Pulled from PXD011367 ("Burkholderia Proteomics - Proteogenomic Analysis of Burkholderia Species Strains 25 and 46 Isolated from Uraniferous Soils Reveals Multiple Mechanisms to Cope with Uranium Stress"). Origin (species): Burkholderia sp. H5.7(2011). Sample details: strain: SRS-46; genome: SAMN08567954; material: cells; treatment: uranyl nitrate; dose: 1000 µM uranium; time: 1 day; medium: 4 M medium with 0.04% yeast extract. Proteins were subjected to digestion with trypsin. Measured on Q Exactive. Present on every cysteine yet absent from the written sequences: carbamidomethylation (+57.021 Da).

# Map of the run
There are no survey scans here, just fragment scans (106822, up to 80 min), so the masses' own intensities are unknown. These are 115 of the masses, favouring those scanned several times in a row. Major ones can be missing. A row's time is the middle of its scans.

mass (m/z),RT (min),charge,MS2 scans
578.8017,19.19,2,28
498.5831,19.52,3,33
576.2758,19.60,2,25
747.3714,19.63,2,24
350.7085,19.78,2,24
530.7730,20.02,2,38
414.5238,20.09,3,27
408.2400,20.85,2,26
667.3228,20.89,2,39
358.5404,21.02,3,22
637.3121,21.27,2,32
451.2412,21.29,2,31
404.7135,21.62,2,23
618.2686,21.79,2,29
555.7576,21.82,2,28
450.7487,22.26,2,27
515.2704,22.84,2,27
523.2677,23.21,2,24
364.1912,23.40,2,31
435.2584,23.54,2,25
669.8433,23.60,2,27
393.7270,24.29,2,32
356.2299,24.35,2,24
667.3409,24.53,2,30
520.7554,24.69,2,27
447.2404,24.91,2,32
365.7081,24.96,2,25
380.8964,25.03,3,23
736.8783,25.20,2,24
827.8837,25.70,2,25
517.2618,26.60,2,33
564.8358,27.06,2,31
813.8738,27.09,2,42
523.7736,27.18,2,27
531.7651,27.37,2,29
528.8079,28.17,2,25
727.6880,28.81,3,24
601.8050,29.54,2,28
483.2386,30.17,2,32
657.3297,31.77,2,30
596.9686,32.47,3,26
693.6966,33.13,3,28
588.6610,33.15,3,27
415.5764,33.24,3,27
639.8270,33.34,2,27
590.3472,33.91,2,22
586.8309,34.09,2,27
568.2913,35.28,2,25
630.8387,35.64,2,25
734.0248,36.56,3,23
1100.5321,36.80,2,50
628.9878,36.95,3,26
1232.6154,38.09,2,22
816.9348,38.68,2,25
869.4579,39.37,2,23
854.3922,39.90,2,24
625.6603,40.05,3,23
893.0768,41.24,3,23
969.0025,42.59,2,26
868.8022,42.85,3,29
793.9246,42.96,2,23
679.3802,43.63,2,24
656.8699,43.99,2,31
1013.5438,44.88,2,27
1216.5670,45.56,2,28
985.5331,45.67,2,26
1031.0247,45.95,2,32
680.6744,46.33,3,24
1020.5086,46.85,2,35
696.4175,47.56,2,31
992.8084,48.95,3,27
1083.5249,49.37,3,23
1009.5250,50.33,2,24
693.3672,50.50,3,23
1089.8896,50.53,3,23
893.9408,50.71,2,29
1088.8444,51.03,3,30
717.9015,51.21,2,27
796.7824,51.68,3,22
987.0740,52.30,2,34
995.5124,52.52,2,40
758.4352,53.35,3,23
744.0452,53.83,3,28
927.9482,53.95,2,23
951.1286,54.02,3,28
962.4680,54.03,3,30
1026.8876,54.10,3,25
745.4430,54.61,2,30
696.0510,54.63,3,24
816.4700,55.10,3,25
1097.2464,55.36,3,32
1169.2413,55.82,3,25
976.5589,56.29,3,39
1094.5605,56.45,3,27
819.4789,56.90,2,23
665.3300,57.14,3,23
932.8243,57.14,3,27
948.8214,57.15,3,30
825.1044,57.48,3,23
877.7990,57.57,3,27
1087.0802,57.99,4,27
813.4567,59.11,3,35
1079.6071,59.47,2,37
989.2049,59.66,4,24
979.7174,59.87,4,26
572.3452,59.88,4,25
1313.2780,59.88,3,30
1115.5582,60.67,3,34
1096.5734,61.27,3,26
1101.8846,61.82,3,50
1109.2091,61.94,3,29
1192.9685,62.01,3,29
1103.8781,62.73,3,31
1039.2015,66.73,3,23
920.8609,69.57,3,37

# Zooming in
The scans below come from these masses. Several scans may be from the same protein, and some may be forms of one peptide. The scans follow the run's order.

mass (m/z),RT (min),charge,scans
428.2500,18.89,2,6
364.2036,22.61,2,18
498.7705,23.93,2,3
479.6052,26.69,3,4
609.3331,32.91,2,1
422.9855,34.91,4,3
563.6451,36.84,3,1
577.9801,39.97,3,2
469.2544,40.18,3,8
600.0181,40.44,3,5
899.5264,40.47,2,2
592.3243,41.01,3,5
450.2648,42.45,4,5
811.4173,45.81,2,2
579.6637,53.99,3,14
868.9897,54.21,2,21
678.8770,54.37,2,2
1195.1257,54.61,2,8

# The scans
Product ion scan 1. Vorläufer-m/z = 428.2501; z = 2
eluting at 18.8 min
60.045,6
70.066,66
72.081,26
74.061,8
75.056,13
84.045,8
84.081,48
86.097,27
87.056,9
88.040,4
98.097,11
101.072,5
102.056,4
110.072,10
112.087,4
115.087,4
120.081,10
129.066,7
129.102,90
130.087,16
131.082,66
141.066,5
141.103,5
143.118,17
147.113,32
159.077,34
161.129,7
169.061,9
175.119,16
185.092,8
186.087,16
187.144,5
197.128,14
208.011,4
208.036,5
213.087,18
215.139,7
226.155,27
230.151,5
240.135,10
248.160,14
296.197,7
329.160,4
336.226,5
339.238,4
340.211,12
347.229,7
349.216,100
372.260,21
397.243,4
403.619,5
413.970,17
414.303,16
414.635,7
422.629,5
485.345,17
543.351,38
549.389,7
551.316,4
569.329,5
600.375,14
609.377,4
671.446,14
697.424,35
Leading candidate: SAPDLPKK
Match confidence: 90%
Fragment matches:
147.113,y1
372.260,y3
485.345,y4
600.375,y5
697.424,y6
349.216,y6++
159.077,b2
129.102,y1-H2O
130.087,y1-NH3
340.211,y6-H2O++
141.066,b2-H2O
60.045,a1
131.082,a2
185.092,PD-CO internal
213.087,PD internal
226.155,PK internal
339.238,LPK internal
551.316,PDLPK internal
70.066,immonium P
84.081,immonium K-NH3
86.097,immonium L/I
88.040,immonium D

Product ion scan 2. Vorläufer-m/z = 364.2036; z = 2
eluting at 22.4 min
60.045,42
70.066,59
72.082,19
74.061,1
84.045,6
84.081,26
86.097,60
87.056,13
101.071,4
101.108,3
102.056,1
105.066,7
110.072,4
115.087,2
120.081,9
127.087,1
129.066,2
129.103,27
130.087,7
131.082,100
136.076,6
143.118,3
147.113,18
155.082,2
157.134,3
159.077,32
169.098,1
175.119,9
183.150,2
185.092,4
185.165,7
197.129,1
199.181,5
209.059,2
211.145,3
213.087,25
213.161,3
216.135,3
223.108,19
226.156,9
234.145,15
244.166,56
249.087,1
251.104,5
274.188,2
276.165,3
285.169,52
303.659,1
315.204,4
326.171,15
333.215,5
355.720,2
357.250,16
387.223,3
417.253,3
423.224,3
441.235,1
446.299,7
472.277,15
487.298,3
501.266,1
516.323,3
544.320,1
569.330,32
Against scan 1, this peptide measures about 128.09 Da lighter. The peaks in common include scan 1's b2 and y1. Moved by the same mass, divided by the ion's charge: scan 1's y3 to 244.166 (y2 here), y4 to 357.250 (y3 here), y5 to 472.277 (y4 here), y6 to 569.330 (y5 here), y6++ to 285.169 (y5++ here).
Leading candidate: SAPDLPK
Match confidence: 90%
Fragment matches:
147.113,y1
244.166,y2
357.250,y3
472.277,y4
569.330,y5
285.169,y5++
159.077,b2
129.103,y1-H2O
130.087,y1-NH3
226.156,y2-H2O
276.165,y5-H2O++
60.045,a1
131.082,a2
169.098,AP internal
183.150,LP-CO internal
185.092,PD-CO internal
211.145,LP internal
213.087,PD internal
326.171,PDL internal
423.224,PDLP internal
70.066,immonium P
84.081,immonium K-NH3
86.097,immonium L/I
101.108,immonium K

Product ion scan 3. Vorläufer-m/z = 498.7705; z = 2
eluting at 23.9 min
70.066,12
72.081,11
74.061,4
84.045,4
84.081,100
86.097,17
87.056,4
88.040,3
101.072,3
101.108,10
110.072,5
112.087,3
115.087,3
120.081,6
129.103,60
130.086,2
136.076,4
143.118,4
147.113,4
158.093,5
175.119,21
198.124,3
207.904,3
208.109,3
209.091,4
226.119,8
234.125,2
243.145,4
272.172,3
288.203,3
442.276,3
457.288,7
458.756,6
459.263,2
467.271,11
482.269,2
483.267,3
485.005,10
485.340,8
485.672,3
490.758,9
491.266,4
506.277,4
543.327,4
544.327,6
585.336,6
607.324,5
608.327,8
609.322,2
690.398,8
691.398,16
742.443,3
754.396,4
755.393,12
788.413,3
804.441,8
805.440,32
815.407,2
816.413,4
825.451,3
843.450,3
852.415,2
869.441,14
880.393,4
Leading candidate: KNFTAM[Oxidation]LR
Match confidence: 99%
Fragment matches:
175.119,y1
288.203,y2
506.277,y4
607.324,y5
754.396,y6
243.145,b2
491.266,b4
158.093,y1-NH3
442.276,y4-CH4SO
543.327,y5-CH4SO
690.398,y6-CH4SO
804.441,y7-CH4SO
226.119,b2-NH3
101.108,a1
74.061,immonium T
84.081,immonium K-NH3
86.097,immonium L/I
87.056,immonium N
112.087,immonium R-NH3
120.081,immonium F

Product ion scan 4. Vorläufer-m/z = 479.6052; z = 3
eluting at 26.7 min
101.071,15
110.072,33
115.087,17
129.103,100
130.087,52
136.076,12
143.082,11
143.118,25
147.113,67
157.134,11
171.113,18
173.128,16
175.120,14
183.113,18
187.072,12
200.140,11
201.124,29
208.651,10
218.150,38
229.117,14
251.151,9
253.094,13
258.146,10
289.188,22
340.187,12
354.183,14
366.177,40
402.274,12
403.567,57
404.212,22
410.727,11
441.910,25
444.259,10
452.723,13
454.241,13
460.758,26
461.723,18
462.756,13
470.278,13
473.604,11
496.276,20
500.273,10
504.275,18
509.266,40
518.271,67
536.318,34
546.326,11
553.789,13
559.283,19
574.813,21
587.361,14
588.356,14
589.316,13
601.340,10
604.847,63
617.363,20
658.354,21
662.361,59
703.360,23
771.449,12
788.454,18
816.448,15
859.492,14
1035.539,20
Leading candidate: LDHNRALSQLAAK
Match confidence: 99%
Fragment matches:
147.113,y1
218.150,y2
289.188,y3
402.274,y4
617.363,y6
536.318,y10++
604.847,y11++
403.567,y11+++
662.361,y12++
441.910,y12+++
229.117,b2
366.177,b3
354.183,b6++
410.727,b7++
454.241,b8++
1035.539,b9
518.271,b9++
574.813,b10++
129.103,y1-H2O
130.087,y1-NH3
200.140,y2-H2O
509.266,b9-H2O++
201.124,a2
473.604,precursor-H2O+++
115.087,AA-CO internal
143.082,AA internal
253.094,DH internal
101.071,immonium Q
110.072,immonium H

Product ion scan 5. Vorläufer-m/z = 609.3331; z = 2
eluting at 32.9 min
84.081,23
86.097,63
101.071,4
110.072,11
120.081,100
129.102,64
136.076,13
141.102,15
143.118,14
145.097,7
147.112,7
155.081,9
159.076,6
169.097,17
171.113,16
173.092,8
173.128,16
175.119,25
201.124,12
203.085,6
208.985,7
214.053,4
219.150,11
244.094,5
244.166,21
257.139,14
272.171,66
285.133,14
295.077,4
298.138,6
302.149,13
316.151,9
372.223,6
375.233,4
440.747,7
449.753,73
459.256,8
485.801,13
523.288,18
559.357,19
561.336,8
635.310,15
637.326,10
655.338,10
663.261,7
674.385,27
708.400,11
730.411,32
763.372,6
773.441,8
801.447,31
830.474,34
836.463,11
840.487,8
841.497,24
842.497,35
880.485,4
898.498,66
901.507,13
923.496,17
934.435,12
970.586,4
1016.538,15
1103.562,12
Leading candidate: ATFPAGTLSGAPK
Match confidence: 99%
Fragment matches:
147.112,y1
244.166,y2
372.223,y4
459.256,y5
730.411,y8
801.447,y9
898.498,y10
449.753,y10++
523.288,y11++
173.092,b2
129.102,y1-H2O
880.485,y10-H2O
440.747,y10-H2O++
155.081,b2-H2O
302.149,b3-H2O
145.097,a2
141.102,PA-CO internal
159.076,GT internal
169.097,PA internal
84.081,immonium K-NH3
86.097,immonium L/I
120.081,immonium F
Looks chimeric with: LSDAGVDTAVIR (2+), giving y1 175.119, b2 201.124, b3 316.151, y5 559.357, y6 674.385, y8 830.474, y9 901.507, y10 1016.538

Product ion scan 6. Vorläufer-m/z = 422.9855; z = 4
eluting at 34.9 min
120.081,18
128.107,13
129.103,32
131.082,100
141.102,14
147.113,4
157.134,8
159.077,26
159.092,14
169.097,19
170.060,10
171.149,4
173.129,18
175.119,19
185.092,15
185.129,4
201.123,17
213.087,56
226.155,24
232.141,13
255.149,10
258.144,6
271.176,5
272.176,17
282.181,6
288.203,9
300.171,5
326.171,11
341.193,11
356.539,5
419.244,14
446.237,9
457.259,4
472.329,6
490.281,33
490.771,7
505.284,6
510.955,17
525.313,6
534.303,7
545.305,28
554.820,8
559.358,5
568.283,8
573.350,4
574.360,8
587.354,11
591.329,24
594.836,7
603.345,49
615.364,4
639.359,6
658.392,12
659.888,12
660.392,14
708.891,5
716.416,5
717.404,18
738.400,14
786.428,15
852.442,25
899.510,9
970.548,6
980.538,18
Leading candidate: SAPDLPKKNFTAMLR
Match confidence: 99%
Fragment matches:
175.119,y1
288.203,y2
419.244,y3
490.281,y4
591.329,y5
738.400,y6
852.442,y7
980.538,y8
490.771,y8++
554.820,y9++
603.345,y10++
659.888,y11++
717.404,y12++
510.955,y13+++
159.077,b2
271.176,y2-NH3
594.836,y10-NH3++
708.891,y12-NH3++
131.082,a2
141.102,AP-CO internal
169.097,AP internal
185.092,PD-CO internal
213.087,PD internal
226.155,PK internal
326.171,PDL internal
615.364,PKKNF internal
120.081,immonium F
660.392,y11++ 13C

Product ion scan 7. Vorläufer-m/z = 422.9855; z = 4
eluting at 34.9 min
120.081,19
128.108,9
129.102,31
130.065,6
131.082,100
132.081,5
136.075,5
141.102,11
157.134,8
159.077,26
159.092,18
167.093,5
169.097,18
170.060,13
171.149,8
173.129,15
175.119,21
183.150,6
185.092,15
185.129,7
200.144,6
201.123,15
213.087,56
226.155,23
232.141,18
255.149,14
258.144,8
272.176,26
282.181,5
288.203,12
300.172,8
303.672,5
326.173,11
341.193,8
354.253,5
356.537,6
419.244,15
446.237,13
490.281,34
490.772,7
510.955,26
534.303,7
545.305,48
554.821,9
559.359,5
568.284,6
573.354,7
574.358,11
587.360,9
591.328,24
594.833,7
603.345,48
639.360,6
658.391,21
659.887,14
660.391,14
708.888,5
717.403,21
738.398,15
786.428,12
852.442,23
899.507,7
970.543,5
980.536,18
Same precursor as scan 6 and at about the same time. Shared peaks include that scan's y7, y8, y8++, y9++, y10++, y11++, y12++ and y13+++.
Leading candidate: SAPDLPKKNFTAMLR
Match confidence: 99%
Fragment matches:
175.119,y1
288.203,y2
419.244,y3
490.281,y4
591.328,y5
738.398,y6
852.442,y7
980.536,y8
490.772,y8++
554.821,y9++
603.345,y10++
659.887,y11++
717.403,y12++
510.955,y13+++
159.077,b2
594.833,y10-NH3++
708.888,y12-NH3++
131.082,a2
141.102,AP-CO internal
169.097,AP internal
185.092,PD-CO internal
213.087,PD internal
226.155,PK internal
326.173,PDL internal
354.253,PKK internal
120.081,immonium F
660.391,y11++ 13C

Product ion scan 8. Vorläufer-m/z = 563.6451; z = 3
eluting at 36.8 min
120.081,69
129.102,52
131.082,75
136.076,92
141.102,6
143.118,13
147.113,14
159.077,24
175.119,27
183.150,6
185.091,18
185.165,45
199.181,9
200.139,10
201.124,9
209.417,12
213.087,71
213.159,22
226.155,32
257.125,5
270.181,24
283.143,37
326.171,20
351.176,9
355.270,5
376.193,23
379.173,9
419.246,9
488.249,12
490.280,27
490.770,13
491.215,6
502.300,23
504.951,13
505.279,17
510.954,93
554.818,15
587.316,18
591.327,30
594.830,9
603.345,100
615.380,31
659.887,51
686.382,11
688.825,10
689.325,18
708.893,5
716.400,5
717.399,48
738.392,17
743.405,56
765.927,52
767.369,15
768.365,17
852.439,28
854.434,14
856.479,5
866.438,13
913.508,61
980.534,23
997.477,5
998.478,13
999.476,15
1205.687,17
Same neutral mass as scan 6, in a different charge state, but 2 min later. Recurring here: scan 6's y7, y8, y8++, y9++, y10++, y11++, y12++ and y13+++.
Leading candidate: SAPDLPKKNFTAMLR
Match confidence: 99%
Fragment matches:
175.119,y1
419.246,y3
490.280,y4
591.327,y5
738.392,y6
852.439,y7
980.534,y8
490.770,y8++
554.818,y9++
1205.687,y10
603.345,y10++
659.887,y11++
717.399,y12++
765.927,y13++
510.954,y13+++
159.077,b2
594.830,y10-NH3++
708.893,y12-NH3++
131.082,a2
326.171,PDL internal
120.081,immonium F
Looks chimeric with: LVGIGVVSPER (2+), giving b2 213.159, b3 270.181, y4 488.249, y5 587.316, y6 686.382, y7 743.405, y9 913.508

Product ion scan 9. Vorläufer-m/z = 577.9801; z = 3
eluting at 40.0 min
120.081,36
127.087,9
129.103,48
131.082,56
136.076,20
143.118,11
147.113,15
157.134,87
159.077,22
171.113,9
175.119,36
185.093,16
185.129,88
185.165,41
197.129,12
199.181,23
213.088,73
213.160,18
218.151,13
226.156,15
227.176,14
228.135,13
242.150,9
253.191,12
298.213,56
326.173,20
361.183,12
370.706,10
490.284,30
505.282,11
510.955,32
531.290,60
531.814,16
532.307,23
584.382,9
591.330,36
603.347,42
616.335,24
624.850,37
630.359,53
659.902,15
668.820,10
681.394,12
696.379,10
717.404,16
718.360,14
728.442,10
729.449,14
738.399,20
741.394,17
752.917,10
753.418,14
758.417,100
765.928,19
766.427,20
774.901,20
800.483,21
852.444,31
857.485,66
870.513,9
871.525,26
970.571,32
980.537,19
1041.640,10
Compared with scan 8, this peptide measures about 43.01 Da heavier. Recurring here: that scan's b2, y1, y4, y5, y6, y7 and y8. Shifted by that mass, divided by the ion's charge: scan 8's y10++ to 624.850, y11++ to 681.394.
Leading candidate: SAPDLPK[Carbamyl]KNFTAMLR
Match confidence: 55%
Close rivals: [Carbamyl]-SAPDLPKKNFTAMLR - 25%; another sequence or form - 20%
Too few site-determining ions to place the modification firmly.
Fragment matches for the first candidate:
175.119,y1
490.284,y4
591.330,y5
738.399,y6
852.444,y7
980.537,y8
624.850,y10++
681.394,y11++
159.077,b2
616.335,y10-NH3++
131.082,a2
228.135,a3
326.173,PDL internal
120.081,immonium F

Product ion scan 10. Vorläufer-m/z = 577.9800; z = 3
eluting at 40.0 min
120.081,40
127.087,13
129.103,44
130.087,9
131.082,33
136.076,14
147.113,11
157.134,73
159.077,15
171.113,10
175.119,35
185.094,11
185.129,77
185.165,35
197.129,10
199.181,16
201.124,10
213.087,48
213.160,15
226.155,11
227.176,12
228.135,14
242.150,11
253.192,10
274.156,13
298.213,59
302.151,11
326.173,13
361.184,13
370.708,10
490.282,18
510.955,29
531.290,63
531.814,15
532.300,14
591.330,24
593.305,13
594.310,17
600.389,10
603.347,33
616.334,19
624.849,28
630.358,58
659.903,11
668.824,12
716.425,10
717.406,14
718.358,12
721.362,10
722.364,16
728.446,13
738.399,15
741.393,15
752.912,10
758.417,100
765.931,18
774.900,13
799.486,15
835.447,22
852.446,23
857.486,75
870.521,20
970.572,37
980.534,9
Relative to scan 8, this peptide measures about 43.00 Da heavier. Recurring here: that scan's y5, y6, y7, y8, y10++, y12++, y13++ and y13+++.
Leading candidate: [Carbamyl]-SAPDLPKKNFTAMLR
Match confidence: 70%
Close rivals: SAPDLPK[Carbamyl]KNFTAMLR - 15%; another sequence or form - 15%
Too few site-determining ions to place the modification firmly.
Fragment matches for the first candidate:
175.119,y1
490.282,y4
591.330,y5
738.399,y6
852.446,y7
980.534,y8
603.347,y10++
717.406,y12++
765.931,y13++
510.955,y13+++
120.081,immonium F

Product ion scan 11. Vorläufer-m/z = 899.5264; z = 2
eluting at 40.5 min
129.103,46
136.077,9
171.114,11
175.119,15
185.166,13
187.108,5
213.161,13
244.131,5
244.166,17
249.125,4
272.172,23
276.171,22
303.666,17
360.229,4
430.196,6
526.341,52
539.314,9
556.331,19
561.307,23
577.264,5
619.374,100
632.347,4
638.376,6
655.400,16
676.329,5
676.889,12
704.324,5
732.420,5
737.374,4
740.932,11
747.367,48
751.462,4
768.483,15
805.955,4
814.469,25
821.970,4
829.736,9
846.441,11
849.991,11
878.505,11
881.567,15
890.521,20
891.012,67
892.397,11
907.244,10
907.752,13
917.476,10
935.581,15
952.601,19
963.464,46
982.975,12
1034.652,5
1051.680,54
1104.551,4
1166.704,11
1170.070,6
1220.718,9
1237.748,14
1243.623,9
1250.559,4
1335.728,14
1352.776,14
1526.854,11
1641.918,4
Leading candidate: VAFKDADVALLVGARPR
Match confidence: 99%
Fragment matches:
175.119,y1
272.172,y2
556.331,y5
655.400,y6
768.483,y7
881.567,y8
952.601,y9
1051.680,y10
526.341,y10++
1166.704,y11
1237.748,y12
619.374,y12++
1352.776,y13
676.889,y13++
740.932,y14++
814.469,y15++
849.991,y16++
171.114,b2
561.307,b5
632.347,b6
747.367,b7
846.441,b8
917.476,b9
1526.854,b15
539.314,y5-NH3
638.376,y6-NH3
751.462,y7-NH3
935.581,y9-NH3
1034.652,y10-NH3
1220.718,y12-NH3
1335.728,y13-NH3
732.420,y14-NH3++
805.955,y15-NH3++
890.521,precursor-H2O++
891.012,precursor-NH3++
185.166,LV-CO internal
213.161,LV internal
244.131,KD internal
276.171,FK internal
430.196,KDAD internal

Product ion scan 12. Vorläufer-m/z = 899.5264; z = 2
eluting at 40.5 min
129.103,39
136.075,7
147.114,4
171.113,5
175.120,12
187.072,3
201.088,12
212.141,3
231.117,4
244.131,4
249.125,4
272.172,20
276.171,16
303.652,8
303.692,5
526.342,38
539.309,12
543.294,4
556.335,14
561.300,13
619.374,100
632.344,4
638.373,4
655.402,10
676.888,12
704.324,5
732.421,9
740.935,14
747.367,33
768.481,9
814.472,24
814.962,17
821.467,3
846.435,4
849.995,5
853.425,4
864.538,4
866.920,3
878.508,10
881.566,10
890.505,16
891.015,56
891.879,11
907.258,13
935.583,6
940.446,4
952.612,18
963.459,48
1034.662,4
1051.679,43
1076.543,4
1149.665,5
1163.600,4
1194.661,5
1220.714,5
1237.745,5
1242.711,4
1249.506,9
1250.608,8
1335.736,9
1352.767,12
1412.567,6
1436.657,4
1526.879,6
The same precursor as scan 11 and at about the same time. Recurring here: that scan's y10++, y12, y12++, y13, y13++, y14++, y15++ and y16++.
Leading candidate: VAFKDADVALLVGARPR
Match confidence: 99%
Fragment matches:
175.120,y1
272.172,y2
556.335,y5
655.402,y6
768.481,y7
881.566,y8
952.612,y9
1051.679,y10
526.342,y10++
1237.745,y12
619.374,y12++
1352.767,y13
676.888,y13++
740.935,y14++
814.472,y15++
849.995,y16++
171.113,b2
561.300,b5
632.344,b6
747.367,b7
846.435,b8
1242.711,b12
1526.879,b15
539.309,y5-NH3
638.373,y6-NH3
864.538,y8-NH3
935.583,y9-NH3
1034.662,y10-NH3
1149.665,y11-NH3
1220.714,y12-NH3
1335.736,y13-NH3
732.421,y14-NH3++
543.294,b5-H2O
890.505,precursor-H2O++
891.015,precursor-NH3++
187.072,DA internal
244.131,KD internal
276.171,FK internal

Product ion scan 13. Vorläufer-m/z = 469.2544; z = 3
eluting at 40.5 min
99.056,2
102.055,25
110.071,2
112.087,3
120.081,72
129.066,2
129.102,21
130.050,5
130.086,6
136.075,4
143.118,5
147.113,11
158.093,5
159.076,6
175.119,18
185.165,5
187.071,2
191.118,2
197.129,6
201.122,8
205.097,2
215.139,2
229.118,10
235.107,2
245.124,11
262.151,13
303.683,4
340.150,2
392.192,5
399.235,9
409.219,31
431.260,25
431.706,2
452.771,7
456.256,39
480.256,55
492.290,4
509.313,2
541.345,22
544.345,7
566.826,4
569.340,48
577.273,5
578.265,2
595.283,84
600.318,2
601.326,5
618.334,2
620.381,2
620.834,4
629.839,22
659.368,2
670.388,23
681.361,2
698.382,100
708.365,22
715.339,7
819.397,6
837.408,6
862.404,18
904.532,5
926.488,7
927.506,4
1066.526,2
Leading candidate: RIEGLEIDAFSR
Match confidence: 85%
Close rivals: another sequence or form - 15%
Fragment matches:
175.119,y1
262.151,y2
409.219,y3
480.256,y4
595.283,y5
708.365,y6
837.408,y7
399.235,b3
456.256,b4
569.340,b5
698.382,b6
926.488,b8
158.093,y1-NH3
245.124,y2-NH3
392.192,y3-NH3
577.273,y5-H2O
819.397,y7-H2O
191.118,b3-H2O++
681.361,b6-NH3
541.345,a5
670.388,a6
159.076,EG-CO internal
187.071,EG internal
201.122,ID-CO internal
229.118,ID internal
235.107,FS internal
102.055,immonium E
112.087,immonium R-NH3
120.081,immonium F

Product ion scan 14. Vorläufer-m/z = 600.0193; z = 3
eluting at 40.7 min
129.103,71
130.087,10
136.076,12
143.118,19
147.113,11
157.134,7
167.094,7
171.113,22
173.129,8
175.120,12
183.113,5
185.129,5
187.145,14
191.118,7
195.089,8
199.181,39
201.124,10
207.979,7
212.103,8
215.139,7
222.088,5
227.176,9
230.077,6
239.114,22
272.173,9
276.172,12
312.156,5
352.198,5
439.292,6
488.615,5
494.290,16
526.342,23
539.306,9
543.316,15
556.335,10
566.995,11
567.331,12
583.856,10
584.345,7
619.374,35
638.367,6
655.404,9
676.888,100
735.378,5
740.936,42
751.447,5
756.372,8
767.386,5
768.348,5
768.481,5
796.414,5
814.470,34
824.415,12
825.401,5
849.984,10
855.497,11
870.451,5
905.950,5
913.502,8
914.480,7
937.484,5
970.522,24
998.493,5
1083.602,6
The same neutral mass as scan 11, in a different charge state and at about the same time. Recurring here: that scan's y6, y7, y10++, y12++, y13++, y14++, y15++ and y16++.
Leading candidate: VAFKDADVALLVGARPR
Match confidence: 99%
Fragment matches:
175.120,y1
272.173,y2
556.335,y5
655.404,y6
768.481,y7
526.342,y10++
583.856,y11++
619.374,y12++
676.888,y13++
740.936,y14++
494.290,y14+++
814.470,y15++
543.316,y15+++
849.984,y16++
566.995,y16+++
171.113,b2
539.306,y5-NH3
143.118,a2
157.134,AL-CO internal
185.129,AL internal
199.181,LL-CO internal
227.176,LL internal
276.172,FK internal
567.331,y16+++ 13C

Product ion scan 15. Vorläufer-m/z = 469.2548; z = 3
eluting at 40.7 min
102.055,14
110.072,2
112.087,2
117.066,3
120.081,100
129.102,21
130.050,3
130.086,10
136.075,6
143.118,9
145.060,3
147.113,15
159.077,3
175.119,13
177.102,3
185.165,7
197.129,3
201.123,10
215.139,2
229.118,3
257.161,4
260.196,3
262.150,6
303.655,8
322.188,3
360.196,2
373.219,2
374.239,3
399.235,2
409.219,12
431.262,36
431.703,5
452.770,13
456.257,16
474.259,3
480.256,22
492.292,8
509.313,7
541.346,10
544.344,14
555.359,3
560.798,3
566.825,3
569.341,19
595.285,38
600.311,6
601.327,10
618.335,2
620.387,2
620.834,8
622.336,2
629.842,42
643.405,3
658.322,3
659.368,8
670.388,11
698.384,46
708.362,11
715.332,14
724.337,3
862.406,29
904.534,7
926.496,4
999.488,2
Same precursor as scan 13 and at about the same time. The peaks in common include scan 13's b6, b8, y1, y2, y3, y4, y5 and y6.
Leading candidate: RIEGLEIDAFSR
Match confidence: 85%
Close rivals: another sequence or form - 15%
Fragment matches:
175.119,y1
262.150,y2
409.219,y3
480.256,y4
595.285,y5
708.362,y6
399.235,b3
456.257,b4
569.341,b5
698.384,b6
926.496,b8
541.346,a5
670.388,a6
201.123,ID-CO internal
229.118,ID internal
102.055,immonium E
112.087,immonium R-NH3
120.081,immonium F

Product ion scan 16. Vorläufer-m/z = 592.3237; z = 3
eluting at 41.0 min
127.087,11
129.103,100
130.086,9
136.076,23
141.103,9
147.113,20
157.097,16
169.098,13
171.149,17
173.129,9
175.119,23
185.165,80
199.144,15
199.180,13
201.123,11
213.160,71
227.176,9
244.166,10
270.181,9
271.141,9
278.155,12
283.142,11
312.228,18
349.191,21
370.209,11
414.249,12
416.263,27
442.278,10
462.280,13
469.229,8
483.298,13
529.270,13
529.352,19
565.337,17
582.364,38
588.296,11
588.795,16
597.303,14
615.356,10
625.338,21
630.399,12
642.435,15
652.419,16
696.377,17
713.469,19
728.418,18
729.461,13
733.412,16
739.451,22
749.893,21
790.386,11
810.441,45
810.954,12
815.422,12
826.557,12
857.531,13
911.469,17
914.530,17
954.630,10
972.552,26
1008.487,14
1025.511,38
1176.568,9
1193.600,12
Leading candidate: VLVVGNPANTNAYIAMK
Match confidence: 99%
Fragment matches:
147.113,y1
278.155,y2
349.191,y3
462.280,y4
625.338,y5
696.377,y6
911.469,y8
1025.511,y9
1193.600,y11
597.303,y11++
213.160,b2
312.228,b3
582.364,b6
129.103,y1-H2O
130.086,y1-NH3
1008.487,y9-NH3
1176.568,y11-NH3
588.296,y11-H2O++
588.795,y11-NH3++
565.337,b6-NH3
185.165,a2
141.103,PA-CO internal
157.097,VG internal
169.098,PA internal
171.149,VV-CO internal
199.144,VV internal
271.141,VGN internal
283.142,NPA internal
370.209,VVGN internal
136.076,immonium Y

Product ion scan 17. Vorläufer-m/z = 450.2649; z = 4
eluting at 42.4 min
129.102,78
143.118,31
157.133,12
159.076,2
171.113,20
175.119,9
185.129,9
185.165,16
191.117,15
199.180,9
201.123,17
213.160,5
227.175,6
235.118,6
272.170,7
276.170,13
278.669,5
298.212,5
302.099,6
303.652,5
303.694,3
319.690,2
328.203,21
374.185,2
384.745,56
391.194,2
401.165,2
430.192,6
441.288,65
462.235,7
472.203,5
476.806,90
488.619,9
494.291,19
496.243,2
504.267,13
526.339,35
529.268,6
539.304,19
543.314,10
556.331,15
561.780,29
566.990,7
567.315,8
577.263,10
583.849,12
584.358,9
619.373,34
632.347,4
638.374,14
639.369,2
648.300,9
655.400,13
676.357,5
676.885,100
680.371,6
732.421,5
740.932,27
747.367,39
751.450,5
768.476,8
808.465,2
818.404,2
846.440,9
Same neutral mass as scan 14, at another charge, but 2 min later. Shared peaks include that scan's y10++, y11++, y12++, y13++, y14++, y14+++, y15+++ and y16+++.
Leading candidate: VAFKDADVALLVGARPR
Match confidence: 99%
Fragment matches:
175.119,y1
272.170,y2
556.331,y5
278.669,y5++
655.400,y6
328.203,y6++
768.476,y7
384.745,y7++
441.288,y8++
476.806,y9++
526.339,y10++
583.849,y11++
619.373,y12++
676.885,y13++
740.932,y14++
494.291,y14+++
543.314,y15+++
566.990,y16+++
171.113,b2
747.367,b7
374.185,b7++
846.440,b8
539.304,y5-NH3
638.374,y6-NH3
319.690,y6-NH3++
751.450,y7-NH3
732.421,y14-NH3++
143.118,a2
157.133,AL-CO internal
185.129,AL internal
185.165,LV-CO internal
199.180,LL-CO internal
213.160,LV internal
227.175,LL internal
276.170,FK internal
298.212,ALL internal
302.099,DAD internal
391.194,FKD internal
401.165,DADV internal
430.192,KDAD internal
462.235,AFKD internal

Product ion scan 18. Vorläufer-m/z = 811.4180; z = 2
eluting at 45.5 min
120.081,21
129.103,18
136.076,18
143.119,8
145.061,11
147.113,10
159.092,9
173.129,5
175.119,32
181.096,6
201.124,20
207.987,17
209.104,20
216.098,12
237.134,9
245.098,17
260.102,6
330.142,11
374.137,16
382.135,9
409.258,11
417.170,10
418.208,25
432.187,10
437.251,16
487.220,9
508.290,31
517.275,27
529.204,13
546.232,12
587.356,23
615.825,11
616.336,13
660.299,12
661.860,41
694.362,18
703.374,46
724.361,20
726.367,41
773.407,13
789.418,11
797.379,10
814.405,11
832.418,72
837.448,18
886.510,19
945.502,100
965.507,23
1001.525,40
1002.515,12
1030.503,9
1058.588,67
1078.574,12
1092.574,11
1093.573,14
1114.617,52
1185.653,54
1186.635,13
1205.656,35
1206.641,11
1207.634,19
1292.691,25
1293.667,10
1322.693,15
Leading candidate: SGANSFLLESVVGGER
Match confidence: 99%
Fragment matches:
175.119,y1
418.208,y4
517.275,y5
616.336,y6
703.374,y7
832.418,y8
945.502,y9
1058.588,y10
1205.656,y11
1292.691,y12
145.061,b2
216.098,b3
330.142,b4
417.170,b5
814.405,y8-H2O
546.232,b6-H2O
660.299,b7-NH3
120.081,immonium F

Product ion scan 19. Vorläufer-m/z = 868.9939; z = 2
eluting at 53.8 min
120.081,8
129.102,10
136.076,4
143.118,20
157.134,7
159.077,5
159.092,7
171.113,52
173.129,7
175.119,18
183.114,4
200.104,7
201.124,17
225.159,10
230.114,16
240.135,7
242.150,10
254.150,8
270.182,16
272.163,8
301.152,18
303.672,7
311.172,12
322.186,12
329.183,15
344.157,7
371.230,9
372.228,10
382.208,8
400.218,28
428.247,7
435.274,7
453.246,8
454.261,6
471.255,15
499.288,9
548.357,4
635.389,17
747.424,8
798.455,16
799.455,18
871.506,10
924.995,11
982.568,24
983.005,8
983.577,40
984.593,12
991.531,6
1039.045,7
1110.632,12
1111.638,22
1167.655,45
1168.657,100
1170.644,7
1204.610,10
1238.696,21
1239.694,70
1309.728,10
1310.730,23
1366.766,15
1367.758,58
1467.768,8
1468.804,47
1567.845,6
Leading candidate: VAVTGAAGQIAYSLLFR
Match confidence: 99%
Fragment matches:
175.119,y1
322.186,y2
435.274,y3
548.357,y4
635.389,y5
798.455,y6
982.568,y8
1110.632,y9
1167.655,y10
1238.696,y11
1309.728,y12
171.113,b2
270.182,b3
371.230,b4
428.247,b5
499.288,b6
143.118,a2
200.104,GAA internal
230.114,TGA internal
254.150,AVT-H2O internal
272.163,AVT internal
301.152,TGAA internal
329.183,AVTG internal
120.081,immonium F
136.076,immonium Y

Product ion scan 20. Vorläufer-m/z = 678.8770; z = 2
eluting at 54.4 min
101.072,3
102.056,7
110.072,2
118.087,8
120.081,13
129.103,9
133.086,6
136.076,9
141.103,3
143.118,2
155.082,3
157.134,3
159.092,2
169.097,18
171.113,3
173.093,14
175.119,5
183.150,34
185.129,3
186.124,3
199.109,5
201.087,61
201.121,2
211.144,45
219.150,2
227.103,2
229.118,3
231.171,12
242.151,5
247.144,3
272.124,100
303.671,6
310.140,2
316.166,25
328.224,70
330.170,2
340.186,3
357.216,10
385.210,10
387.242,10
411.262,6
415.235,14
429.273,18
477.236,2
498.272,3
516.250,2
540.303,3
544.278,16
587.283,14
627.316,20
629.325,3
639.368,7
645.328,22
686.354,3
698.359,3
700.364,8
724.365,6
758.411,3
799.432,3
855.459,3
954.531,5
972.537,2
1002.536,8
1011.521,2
Leading candidate: AEALPAFVETPLV
Match confidence: 99%
Fragment matches:
118.087,y1
231.171,y2
328.224,y3
429.273,y4
972.537,y9
201.087,b2
272.124,b3
385.210,b4
700.364,b7
799.432,b8
411.262,y4-H2O
540.303,y5-H2O
639.368,y6-H2O
954.531,y9-H2O
1011.521,b10-H2O
173.093,a2
357.216,a4
141.103,PA-CO internal
157.134,AL-CO internal
169.097,PA internal
171.113,TP-CO internal
183.150,LP-CO internal
185.129,AL internal
199.109,TP internal
211.144,LP internal
219.150,FV-CO internal
229.118,VE internal
247.144,FV internal
316.166,PAF internal
415.235,PAFV internal
477.236,FVET internal
544.278,PAFVE internal
645.328,PAFVET internal
102.056,immonium E
120.081,immonium F

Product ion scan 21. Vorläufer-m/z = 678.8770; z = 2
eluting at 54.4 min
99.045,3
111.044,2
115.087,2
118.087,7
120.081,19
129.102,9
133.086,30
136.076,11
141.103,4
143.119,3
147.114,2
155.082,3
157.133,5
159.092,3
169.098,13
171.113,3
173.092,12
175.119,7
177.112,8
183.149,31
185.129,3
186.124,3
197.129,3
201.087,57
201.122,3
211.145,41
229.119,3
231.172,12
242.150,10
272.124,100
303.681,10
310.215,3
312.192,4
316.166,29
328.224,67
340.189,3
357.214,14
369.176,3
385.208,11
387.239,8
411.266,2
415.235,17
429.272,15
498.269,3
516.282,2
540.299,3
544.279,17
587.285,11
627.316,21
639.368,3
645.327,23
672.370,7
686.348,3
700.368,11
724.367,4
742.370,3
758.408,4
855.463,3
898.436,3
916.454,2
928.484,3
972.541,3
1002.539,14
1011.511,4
Same precursor as scan 20 and at about the same time. The peaks in common include scan 20's b3, b4, b7, y1, y2, y3, y4 and y9.
Leading candidate: AEALPAFVETPLV
Match confidence: 99%
Fragment matches:
118.087,y1
231.172,y2
328.224,y3
429.272,y4
972.541,y9
201.087,b2
272.124,b3
385.208,b4
700.368,b7
928.484,b9
310.215,y3-H2O
540.299,y5-H2O
639.368,y6-H2O
1011.511,b10-H2O
173.092,a2
357.214,a4
672.370,a7
141.103,PA-CO internal
157.133,AL-CO internal
169.098,PA internal
183.149,LP-CO internal
185.129,AL internal
201.122,VE-CO internal
211.145,LP internal
229.119,VE internal
312.192,TPL internal
316.166,PAF internal
415.235,PAFV internal
544.279,PAFVE internal
645.327,PAFVET internal
120.081,immonium F

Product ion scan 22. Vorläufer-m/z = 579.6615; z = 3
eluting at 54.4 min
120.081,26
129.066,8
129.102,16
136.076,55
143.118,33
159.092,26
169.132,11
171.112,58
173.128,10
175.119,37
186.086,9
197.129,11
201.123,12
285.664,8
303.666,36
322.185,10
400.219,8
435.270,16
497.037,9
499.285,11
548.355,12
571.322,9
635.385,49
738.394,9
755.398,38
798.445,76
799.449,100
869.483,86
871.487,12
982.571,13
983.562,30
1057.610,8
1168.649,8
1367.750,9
Same neutral mass as scan 19, at another charge. The peaks in common include scan 19's b6, y1, y2, y3, y4, y5, y6 and y8.
Leading candidate: VAVTGAAGQIAYSLLFR
Match confidence: 99%
Fragment matches:
175.119,y1
322.185,y2
435.270,y3
548.355,y4
635.385,y5
798.445,y6
869.483,y7
982.571,y8
171.112,b2
499.285,b6
755.398,b9
143.118,a2
129.066,GA internal
173.128,VT-CO internal
186.086,GQ internal
201.123,VT internal
120.081,immonium F
136.076,immonium Y

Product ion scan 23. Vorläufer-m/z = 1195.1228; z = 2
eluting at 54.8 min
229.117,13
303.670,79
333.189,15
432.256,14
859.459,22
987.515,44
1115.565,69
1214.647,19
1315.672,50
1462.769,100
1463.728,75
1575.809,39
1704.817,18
Leading candidate: DLLSANAEIFTVQGAALNEVASR
Match confidence: 90%
Fragment matches:
333.189,y3
432.256,y4
859.459,y8
987.515,y10
1115.565,y11
1214.647,y12
1315.672,y13
1462.769,y14
229.117,b2

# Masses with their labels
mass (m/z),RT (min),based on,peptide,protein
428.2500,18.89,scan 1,SAPDLPKK,mdh
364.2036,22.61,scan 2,SAPDLPK,mdh
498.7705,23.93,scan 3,KNFTAM[Oxidation]LR,mdh
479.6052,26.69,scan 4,LDHNRALSQLAAK,mdh
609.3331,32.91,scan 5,ATFPAGTLSGAPK,trpE
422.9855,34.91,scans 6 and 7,SAPDLPKKNFTAMLR,mdh
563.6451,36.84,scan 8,SAPDLPKKNFTAMLR,mdh
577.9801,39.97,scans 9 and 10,[Carbamyl]-SAPDLPKKNFTAMLR (uncertain),"mdh, if the peptide is right"
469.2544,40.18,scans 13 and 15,RIEGLEIDAFSR,mdh
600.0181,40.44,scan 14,VAFKDADVALLVGARPR,mdh
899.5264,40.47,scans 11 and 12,VAFKDADVALLVGARPR,mdh
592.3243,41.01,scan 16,VLVVGNPANTNAYIAMK,mdh
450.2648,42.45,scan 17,VAFKDADVALLVGARPR,mdh
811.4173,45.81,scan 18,SGANSFLLESVVGGER,a variant or close relative of trpE
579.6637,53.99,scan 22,VAVTGAAGQIAYSLLFR,mdh
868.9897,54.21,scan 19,VAVTGAAGQIAYSLLFR,mdh
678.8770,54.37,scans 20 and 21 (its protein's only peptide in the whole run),AEALPAFVETPLV,GST N-terminal domain-containing protein (A0AA88Z5N5) (rests on one peptide)
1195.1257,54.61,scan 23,DLLSANAEIFTVQGAALNEVASR,mdh

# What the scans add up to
- Scans 1, 2, 3, 4, 6, 7, 8, 9, 11, 12, 13, 14, 15, 16, 17, 19, 22 and 23: 10 peptides of Malate dehydrogenase (mdh, A0A117YVA9, Burkholderia ubonensis). These scans cover residues 8-24, 77-93, 101-123, 127-171 and 294-305 of its 327 residues. Scan 10 may belong here too.
- Scans 5 and 18: 2 peptides of Anthranilate synthase component 1 (trpE, A0A2S8IK30, Burkholderia cepacia) or of its close relatives.